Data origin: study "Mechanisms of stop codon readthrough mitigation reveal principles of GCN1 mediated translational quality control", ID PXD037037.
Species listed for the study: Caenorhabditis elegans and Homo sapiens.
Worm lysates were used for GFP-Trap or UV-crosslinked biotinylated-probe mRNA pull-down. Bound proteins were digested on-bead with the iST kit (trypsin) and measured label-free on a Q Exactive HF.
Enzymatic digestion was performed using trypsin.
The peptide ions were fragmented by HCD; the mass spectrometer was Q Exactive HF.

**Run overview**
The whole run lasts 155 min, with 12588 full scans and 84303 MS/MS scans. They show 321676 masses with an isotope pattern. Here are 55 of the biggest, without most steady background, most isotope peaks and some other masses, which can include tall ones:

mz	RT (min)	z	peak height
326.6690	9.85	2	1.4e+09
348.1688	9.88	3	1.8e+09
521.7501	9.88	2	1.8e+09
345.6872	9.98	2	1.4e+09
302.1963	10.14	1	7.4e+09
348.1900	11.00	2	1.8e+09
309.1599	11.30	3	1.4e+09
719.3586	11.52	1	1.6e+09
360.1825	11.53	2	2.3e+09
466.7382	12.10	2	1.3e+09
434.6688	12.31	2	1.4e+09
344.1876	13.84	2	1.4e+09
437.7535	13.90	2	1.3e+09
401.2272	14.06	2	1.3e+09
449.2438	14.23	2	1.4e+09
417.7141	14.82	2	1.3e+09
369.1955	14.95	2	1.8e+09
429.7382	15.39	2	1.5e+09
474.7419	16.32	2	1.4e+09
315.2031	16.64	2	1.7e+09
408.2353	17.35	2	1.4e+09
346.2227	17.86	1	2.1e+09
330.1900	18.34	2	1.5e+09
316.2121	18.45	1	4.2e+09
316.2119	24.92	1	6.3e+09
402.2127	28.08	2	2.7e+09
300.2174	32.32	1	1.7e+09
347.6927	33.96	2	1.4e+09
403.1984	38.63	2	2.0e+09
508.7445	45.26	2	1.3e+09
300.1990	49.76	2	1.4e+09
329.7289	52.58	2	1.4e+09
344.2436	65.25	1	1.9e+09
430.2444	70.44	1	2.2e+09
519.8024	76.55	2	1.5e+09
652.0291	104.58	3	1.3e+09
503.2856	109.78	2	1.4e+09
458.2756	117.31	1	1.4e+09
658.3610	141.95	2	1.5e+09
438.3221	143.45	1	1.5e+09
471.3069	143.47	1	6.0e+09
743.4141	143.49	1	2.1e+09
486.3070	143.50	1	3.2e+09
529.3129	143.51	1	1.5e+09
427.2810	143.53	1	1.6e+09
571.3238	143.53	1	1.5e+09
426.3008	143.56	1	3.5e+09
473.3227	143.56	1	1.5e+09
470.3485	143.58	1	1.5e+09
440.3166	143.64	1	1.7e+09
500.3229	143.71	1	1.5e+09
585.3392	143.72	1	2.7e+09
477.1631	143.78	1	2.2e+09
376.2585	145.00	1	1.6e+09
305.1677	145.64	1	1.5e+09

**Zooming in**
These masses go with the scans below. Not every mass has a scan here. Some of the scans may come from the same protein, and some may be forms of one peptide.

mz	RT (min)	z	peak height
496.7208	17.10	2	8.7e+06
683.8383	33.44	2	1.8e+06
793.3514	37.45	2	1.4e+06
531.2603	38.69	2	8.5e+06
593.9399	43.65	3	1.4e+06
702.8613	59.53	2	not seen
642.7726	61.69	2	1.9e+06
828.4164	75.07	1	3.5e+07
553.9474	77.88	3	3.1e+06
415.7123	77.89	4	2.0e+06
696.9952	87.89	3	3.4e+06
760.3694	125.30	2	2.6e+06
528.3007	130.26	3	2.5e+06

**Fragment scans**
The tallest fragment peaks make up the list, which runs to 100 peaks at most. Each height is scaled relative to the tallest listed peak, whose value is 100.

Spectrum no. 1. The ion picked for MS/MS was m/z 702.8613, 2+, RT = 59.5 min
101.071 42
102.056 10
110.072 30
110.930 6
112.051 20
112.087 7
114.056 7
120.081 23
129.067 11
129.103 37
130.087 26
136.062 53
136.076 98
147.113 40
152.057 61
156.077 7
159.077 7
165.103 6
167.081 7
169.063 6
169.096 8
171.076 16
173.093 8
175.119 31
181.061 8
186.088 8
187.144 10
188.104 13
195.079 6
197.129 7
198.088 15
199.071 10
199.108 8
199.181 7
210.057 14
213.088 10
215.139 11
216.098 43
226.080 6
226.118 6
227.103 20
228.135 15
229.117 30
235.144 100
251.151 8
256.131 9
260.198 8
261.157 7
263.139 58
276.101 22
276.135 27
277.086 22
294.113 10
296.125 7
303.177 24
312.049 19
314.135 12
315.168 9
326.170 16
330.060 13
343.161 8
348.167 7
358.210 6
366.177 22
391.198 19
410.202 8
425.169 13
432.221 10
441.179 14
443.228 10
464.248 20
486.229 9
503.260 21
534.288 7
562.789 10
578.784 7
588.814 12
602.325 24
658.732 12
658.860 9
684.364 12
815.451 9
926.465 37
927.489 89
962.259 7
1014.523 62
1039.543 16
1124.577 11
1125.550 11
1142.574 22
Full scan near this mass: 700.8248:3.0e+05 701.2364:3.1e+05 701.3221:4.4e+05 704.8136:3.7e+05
Candidates, best first:
  YVQSPEVVAEQR	0.99
Matched peaks: imm Q (101.07), imm E (102.06), imm R-17 (112.09), imm Y (136.08), y1 (175.12), a2 (235.14), b2 (263.14), int(SPE-18) (296.13), y2 (303.18), int(SPE) (314.14), int(VQS) (315.17), int(PEV) (326.17), b3 (391.20), y3 (432.22), y8^2 (464.25), y4-17 (486.23), y4 (503.26), y10-18^2 (562.79), y5 (602.33), y6-17 (684.36), y8 (927.49), y9 (1014.52), y10-18 (1124.58), y10-17 (1125.55), y10 (1142.57)

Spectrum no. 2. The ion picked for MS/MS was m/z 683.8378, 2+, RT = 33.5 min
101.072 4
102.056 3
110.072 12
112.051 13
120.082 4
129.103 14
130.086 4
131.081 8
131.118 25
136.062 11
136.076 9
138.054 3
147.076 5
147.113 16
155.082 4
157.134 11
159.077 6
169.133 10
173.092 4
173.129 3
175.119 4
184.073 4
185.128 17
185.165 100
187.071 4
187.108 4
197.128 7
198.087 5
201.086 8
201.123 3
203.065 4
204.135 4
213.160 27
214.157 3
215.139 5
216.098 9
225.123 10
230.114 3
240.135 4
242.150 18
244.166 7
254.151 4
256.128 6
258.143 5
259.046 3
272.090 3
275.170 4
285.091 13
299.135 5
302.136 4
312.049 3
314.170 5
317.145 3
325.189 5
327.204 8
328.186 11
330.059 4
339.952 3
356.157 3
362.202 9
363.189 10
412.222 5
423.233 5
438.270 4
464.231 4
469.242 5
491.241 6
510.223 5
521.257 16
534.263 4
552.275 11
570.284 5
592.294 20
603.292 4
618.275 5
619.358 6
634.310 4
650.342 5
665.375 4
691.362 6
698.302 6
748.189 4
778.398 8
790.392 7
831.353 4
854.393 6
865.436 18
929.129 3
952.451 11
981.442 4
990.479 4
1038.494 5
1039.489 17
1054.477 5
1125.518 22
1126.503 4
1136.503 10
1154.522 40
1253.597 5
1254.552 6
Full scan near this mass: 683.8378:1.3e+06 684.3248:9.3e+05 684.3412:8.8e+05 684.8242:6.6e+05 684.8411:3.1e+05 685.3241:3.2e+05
Candidates, best first:
  LVDSSSSVAGTSEK	0.99
Matched peaks: imm E (102.06), y1-18 (129.10), y1-17 (130.09), y1 (147.11), a2 (185.17), b2 (213.16), int(AGT) (230.11), y2-18 (258.14), int(VDS) (302.14), int(AGTS) (317.15), b3 (328.19), y3 (363.19), y4 (464.23), y5 (521.26), y6 (592.29), y7 (691.36), y8 (778.40), y9 (865.44), y10 (952.45), y11 (1039.49), y12-18 (1136.50), y12 (1154.52), y13 (1253.60)
Likely interfering peptide: IAEAEGVSTSEM(+15.99)K/2 at m/z 684.32, with b2 (185.13), b3 (314.17), y4 (510.22), y6 (698.30), y8 (854.39), y10 (1054.48), y12 (1254.55)

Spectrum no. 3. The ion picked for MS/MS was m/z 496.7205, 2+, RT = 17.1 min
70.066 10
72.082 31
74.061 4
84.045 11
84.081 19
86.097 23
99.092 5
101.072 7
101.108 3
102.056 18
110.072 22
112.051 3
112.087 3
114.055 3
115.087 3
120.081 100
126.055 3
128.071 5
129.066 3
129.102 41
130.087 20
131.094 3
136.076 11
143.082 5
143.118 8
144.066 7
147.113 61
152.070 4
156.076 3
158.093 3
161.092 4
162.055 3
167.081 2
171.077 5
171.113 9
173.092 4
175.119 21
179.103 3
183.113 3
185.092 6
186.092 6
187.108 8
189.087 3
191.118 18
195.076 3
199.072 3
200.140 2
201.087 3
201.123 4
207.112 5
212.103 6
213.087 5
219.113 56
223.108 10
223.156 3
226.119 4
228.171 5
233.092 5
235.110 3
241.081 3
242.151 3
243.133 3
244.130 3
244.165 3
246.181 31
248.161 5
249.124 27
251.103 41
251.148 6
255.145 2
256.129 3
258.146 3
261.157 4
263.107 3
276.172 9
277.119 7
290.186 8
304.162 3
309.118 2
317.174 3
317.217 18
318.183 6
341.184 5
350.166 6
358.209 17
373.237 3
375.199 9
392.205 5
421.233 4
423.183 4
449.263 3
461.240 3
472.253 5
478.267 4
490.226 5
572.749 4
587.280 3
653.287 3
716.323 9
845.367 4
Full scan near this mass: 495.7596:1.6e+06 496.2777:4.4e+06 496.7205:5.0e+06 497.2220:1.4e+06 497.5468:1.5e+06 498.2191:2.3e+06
Candidates, best first:
  FEEDNPNK	0.99
Matched peaks: imm P (70.07), imm E-18 (84.05), imm K-17 (84.08), imm K (101.11), imm E (102.06), imm F (120.08), y1-18 (129.10), y1-17 (130.09), y1 (147.11), y2-17 (244.13), a2 (249.12), y2 (261.16), b2 (277.12), y3-17 (341.18), y3 (358.21), y7^2 (423.18), y4 (472.25), y5 (587.28), y6 (716.32), y7 (845.37)

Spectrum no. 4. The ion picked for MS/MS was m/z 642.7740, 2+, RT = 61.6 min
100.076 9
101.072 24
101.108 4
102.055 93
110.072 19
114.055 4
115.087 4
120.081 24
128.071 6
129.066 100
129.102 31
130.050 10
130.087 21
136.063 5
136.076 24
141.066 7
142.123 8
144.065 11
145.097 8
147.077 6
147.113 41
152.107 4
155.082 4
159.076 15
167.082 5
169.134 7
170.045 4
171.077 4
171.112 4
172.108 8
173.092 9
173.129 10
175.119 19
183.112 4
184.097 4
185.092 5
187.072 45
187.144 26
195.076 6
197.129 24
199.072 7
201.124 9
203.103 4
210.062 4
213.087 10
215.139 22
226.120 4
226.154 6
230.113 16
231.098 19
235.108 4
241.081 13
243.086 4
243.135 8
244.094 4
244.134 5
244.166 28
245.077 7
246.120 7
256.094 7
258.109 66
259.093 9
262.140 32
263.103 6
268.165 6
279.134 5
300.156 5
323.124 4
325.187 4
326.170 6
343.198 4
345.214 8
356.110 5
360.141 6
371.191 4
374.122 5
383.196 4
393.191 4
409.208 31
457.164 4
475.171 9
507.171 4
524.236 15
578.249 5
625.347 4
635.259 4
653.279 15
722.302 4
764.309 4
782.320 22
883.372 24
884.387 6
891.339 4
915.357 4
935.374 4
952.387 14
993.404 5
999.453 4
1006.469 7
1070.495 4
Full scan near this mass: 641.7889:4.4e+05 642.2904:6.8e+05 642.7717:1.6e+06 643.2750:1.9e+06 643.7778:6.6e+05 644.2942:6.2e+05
Candidates, best first: none found

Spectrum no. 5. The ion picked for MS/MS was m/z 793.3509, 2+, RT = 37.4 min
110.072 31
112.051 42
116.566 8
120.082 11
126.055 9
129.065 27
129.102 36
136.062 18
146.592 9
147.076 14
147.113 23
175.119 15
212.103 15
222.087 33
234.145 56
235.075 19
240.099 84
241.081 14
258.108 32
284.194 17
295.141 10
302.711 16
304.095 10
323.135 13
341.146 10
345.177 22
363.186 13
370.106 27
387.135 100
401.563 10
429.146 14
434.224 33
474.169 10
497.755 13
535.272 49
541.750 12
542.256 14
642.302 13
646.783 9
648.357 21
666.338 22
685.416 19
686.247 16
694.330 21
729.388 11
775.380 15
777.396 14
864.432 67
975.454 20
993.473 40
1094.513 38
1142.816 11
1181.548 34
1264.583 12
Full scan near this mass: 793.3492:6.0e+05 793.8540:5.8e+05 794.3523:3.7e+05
Candidates, best first:
  EQM(+15.99)STESELTAESK	0.99
Matched peaks: y1-18 (129.10), y1 (147.11), y2 (234.15), int(M(+15.99)S) (235.08), b2-18 (240.10), b2-17 (241.08), b2 (258.11), b3-64 (341.15), y3-18 (345.18), y3 (363.19), b3-18 (387.14), y4 (434.22), b4-18 (474.17), y5 (535.27), y6 (648.36), y7 (777.40), y8 (864.43), y9-18 (975.45), y9 (993.47), y10 (1094.51), y11 (1181.55), y12-64 (1264.58)

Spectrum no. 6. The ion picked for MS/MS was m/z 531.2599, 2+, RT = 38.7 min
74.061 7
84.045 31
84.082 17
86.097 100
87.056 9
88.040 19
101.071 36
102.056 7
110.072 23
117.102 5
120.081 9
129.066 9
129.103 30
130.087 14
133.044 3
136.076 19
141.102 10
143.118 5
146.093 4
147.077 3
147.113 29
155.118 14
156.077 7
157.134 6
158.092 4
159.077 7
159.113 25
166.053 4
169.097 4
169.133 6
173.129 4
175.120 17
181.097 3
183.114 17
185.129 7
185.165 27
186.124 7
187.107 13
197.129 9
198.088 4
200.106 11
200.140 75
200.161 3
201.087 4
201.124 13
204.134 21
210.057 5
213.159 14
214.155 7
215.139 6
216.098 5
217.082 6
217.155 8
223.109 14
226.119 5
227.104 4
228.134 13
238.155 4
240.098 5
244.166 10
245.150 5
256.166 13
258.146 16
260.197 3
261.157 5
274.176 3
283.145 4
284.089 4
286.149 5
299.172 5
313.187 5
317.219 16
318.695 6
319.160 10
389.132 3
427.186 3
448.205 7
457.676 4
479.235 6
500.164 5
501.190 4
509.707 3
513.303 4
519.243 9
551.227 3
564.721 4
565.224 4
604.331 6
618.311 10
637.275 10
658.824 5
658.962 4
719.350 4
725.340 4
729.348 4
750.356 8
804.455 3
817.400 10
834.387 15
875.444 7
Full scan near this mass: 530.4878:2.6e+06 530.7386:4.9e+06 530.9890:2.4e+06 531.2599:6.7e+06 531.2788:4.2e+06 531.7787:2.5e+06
Candidates, best first:
  NIDDGTEIGK	0.99
Matched peaks: imm T (74.06), imm E-18 (84.05), imm K-17 (84.08), imm L/I (86.10), a1 (87.06), imm D (88.04), imm E (102.06), y1-18 (129.10), y1-17 (130.09), y1 (147.11), y2-18 (186.12), y2-17 (187.11), a2 (200.14), y2 (204.13), b2 (228.13), y3 (317.22), int(DDGT) (389.13), y6 (604.33), y7 (719.35), y8 (834.39)

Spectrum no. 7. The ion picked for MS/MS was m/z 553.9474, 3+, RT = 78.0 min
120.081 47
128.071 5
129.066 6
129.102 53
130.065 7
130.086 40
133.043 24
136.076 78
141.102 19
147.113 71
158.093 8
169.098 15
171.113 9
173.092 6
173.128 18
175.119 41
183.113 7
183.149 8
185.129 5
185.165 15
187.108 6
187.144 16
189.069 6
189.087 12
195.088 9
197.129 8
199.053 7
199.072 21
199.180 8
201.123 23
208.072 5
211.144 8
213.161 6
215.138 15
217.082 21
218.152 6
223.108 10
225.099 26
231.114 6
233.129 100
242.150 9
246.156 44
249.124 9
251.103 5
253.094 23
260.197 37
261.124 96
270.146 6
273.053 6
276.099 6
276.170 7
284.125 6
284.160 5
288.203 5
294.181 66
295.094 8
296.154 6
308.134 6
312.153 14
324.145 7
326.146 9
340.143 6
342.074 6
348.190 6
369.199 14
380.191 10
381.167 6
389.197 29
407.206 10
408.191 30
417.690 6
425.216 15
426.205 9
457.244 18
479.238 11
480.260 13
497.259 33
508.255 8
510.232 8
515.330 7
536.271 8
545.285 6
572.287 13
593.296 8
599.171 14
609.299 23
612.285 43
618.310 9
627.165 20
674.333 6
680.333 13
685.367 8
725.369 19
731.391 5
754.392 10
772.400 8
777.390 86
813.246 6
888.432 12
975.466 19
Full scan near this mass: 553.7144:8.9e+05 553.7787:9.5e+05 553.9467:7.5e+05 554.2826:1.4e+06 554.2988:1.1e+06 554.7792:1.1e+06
Candidates, best first:
  SHTVFISYIDQGHR	0.99
Matched peaks: imm F (120.08), imm Y (136.08), y1-17 (158.09), y1 (175.12), b2 (225.10), b3-18 (308.13), b3 (326.15), int(TVF) (348.19), y3 (369.20), b4-18 (407.21), b4 (425.22), y4 (497.26), b5 (572.29), y5 (612.29), y10^2 (618.31), b6 (685.37), y6 (725.37), b7-18 (754.39), b7 (772.40), y7 (888.43), y8 (975.47)

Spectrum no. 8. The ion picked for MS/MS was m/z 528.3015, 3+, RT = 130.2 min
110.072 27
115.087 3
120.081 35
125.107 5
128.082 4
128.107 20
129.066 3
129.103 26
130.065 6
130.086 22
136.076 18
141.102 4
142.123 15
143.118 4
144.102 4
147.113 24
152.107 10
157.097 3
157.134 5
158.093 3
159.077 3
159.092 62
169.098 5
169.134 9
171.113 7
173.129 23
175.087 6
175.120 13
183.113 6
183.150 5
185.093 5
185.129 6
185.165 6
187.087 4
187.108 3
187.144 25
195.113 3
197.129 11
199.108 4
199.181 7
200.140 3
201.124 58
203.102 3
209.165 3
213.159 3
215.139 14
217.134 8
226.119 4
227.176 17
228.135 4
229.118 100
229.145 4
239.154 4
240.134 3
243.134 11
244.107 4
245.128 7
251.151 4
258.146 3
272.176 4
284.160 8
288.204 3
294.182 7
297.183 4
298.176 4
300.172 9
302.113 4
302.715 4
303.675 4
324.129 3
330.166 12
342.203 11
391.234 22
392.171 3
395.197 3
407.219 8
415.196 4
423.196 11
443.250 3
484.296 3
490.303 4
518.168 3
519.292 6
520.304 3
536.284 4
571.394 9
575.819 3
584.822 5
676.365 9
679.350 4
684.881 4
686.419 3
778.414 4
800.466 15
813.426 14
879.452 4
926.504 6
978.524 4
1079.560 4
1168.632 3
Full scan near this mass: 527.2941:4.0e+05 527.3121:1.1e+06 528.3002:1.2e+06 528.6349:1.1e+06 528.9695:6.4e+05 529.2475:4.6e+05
Candidates, best first:
  LTSIELLHGEVPFK	0.99
Matched peaks: imm H (110.07), imm F (120.08), y1-18 (129.10), y1-17 (130.09), y1 (147.11), a2 (187.14), b2-18 (197.13), b2 (215.14), b3-18 (284.16), y2 (294.18), int(HGE) (324.13), int(SIE) (330.17), y3 (391.23), y7^2 (407.22), int(HGEV) (423.20), int(SIEL) (443.25), y4 (490.30), y9^2 (520.30), y10-18^2 (575.82), y10^2 (584.82), y6 (676.37), y12^2 (684.88), y7 (813.43), y8 (926.50), y10 (1168.63)

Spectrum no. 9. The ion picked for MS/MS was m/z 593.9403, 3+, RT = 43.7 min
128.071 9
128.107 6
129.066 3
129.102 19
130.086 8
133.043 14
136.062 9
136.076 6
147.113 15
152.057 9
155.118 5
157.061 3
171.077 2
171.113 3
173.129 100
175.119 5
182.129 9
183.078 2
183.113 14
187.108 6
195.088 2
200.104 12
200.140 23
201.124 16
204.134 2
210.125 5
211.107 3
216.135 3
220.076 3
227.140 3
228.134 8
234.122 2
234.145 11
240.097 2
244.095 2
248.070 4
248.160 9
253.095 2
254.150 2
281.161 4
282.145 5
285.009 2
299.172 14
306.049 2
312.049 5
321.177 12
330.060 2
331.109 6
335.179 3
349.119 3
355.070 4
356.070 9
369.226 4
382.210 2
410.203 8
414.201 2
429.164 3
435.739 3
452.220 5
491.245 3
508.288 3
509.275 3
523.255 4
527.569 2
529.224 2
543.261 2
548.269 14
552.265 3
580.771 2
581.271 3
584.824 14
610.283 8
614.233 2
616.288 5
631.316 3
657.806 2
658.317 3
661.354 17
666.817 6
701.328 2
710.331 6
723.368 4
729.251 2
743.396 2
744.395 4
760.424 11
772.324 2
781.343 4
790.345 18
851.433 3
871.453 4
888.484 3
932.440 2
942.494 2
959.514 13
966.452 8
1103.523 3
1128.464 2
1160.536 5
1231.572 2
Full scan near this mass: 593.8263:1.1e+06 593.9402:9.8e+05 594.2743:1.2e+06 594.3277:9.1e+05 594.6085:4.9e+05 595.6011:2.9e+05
Candidates, best first:
  TVC(+57.02)STAGHDQLSAMSSK	0.99
Matched peaks: int(AG) (129.07), y1-18 (129.10), y1-17 (130.09), imm C(cam) (133.04), y1 (147.11), a2 (173.13), b2-18 (183.11), int(GH) (195.09), b2 (201.12), y2-18 (216.14), int(C(+57.02)S-28) (220.08), y2 (234.15), int(DQ) (244.10), int(C(+57.02)S) (248.07), int(HD) (253.10), y3 (321.18), int(C(+57.02)ST-18) (331.11), int(C(+57.02)ST) (349.12), y4 (452.22), y5 (523.26), b10^2 (529.22), y10-18^2 (543.26), y10^2 (552.27), y11^2 (580.77), y11^2 M+1 (581.27), y6 (610.28), y12^2 (616.29), y13-18^2 (657.81), y13^2 (666.82), y14-18^2 (701.33), y14^2 (710.33), y7 (723.37), y15-18^2 (781.34), y15^2 (790.35), y8 (851.43), y9 (966.45), y10 (1103.52), y11 (1160.54), y12 (1231.57)
Likely interfering peptide: QVAQVIGNETK/2 at m/z 593.83, with b2 (228.13), y2 (248.16), b3 (299.17), y4 (491.25), y5 (548.27), y6 (661.35), y7 (760.42), y8 (888.48), y9 (959.51)

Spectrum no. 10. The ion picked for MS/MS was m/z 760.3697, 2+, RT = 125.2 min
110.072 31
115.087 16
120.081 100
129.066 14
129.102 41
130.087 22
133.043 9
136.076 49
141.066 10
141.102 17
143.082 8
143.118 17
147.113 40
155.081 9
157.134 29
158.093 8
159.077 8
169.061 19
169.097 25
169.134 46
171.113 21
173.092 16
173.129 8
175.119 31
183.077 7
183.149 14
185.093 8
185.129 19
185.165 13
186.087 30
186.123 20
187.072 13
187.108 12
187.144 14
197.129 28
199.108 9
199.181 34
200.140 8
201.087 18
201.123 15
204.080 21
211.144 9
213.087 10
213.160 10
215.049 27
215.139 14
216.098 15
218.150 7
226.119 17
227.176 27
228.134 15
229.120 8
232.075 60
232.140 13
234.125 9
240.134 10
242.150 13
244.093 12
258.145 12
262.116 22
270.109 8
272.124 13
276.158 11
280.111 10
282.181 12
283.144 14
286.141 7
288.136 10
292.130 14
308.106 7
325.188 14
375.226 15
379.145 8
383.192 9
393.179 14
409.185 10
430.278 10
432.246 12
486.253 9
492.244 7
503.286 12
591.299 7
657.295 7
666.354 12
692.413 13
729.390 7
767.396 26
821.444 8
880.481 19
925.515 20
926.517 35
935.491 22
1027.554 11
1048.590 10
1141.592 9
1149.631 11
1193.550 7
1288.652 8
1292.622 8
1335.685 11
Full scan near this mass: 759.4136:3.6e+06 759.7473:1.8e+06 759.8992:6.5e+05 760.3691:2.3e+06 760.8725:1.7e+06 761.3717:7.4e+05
Candidates, best first:
  AC(+57.02)FNFITYQVEK	0.99
Matched peaks: imm F (120.08), y1-18 (129.10), y1-17 (130.09), imm C(cam) (133.04), imm Y (136.08), y1 (147.11), a2 (204.08), b2 (232.08), y2-18 (258.15), y2 (276.16), y3 (375.23), b3 (379.15), int(TYQ) (393.18), y4-17 (486.25), int(TYQV) (492.24), y4 (503.29), y5 (666.35), y6 (767.40), y7 (880.48), y8 (1027.55), y9 (1141.59), y10 (1288.65)

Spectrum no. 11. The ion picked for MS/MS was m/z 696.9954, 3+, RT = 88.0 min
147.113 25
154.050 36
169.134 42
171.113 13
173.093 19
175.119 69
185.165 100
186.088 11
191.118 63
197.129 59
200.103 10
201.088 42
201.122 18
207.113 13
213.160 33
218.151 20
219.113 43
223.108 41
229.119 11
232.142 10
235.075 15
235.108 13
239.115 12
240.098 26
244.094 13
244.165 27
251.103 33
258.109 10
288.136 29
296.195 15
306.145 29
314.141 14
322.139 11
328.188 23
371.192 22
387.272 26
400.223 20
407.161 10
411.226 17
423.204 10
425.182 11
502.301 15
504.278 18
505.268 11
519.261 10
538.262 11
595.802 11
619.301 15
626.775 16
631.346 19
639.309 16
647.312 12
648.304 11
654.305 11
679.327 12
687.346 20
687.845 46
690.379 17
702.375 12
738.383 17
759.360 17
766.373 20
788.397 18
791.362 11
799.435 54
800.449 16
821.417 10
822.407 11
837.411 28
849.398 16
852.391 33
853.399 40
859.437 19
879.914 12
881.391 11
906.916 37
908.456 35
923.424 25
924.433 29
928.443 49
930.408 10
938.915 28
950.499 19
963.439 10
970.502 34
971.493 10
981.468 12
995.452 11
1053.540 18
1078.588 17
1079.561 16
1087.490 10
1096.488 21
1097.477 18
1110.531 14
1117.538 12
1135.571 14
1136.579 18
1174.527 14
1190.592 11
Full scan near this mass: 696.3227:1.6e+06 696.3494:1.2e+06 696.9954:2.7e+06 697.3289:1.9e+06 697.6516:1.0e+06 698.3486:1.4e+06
Candidates, best first:
  VLDYQESHM(+15.99)GNPAEDLVR	0.99
Matched peaks: y1 (175.12), a2 (185.17), b2 (213.16), b3 (328.19), y3 (387.27), y7^2 (400.22), y4 (502.30), b5 (619.30), y5 (631.35), y6 (702.38), y14-17^2 (791.36), y7 (799.44), y15-64^2 (849.40), y15^2 (881.39), y16-64^2 (906.92), y16-17^2 (930.41), y16^2 (938.92), y9 (970.50), y17^2 (995.45), y10-64 (1053.54), y10 (1117.54), y11-64 (1190.59)
Likely interfering peptide: AFSYAGFEM(+15.99)QPK/2 at m/z 696.32, with y1 (147.11), b2 (219.11), y2 (244.17), b3 (306.15), y4 (519.26), y5 (648.30), y7 (852.39)

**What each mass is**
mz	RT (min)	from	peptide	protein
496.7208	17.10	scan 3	FEEDNPNK	egc-3
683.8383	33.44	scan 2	LVDSSSSVAGTSEK	brap-2
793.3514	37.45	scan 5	EQM(+15.99)STESELTAESK	egc-3
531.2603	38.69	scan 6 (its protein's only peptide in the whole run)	NIDDGTEIGK	SCRM-4 (rests on one peptide)
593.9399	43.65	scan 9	TVC(+57.02)STAGHDQLSAMSSK	Filaggrin-like (H2L2A2)
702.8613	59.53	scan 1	YVQSPEVVAEQR	brap-2
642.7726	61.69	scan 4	no label	-
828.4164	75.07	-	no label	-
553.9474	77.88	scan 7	SHTVFISYIDQGHR	mtre-1
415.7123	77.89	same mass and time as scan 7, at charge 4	SHTVFISYIDQGHR	mtre-1
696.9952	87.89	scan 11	VLDYQESHM(+15.99)GNPAEDLVR	egc-3
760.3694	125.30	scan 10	AC(+57.02)FNFITYQVEK	mtre-1
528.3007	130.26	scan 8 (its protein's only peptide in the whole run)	LTSIELLHGEVPFK	C01G10.9 (rests on one peptide)

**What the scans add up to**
- Scans 1 and 2: 2 peptides of BRCA1-associated protein homolog 2 (brap-2, Q95QN6). These scans cover residues 97-110 and 298-309 of its 590 residues.
- Scans 3, 5 and 11: 3 peptides of CHK kinase-like domain-containing protein (egc-3, O61882). These scans cover residues 31-44, 148-155 and 294-311 of its 420 residues.
- Scans 7 and 10: 2 peptides of Uncharacterized protein mtre-1 (mtre-1, Q09347). These scans cover residues 82-107 of its 158 residues.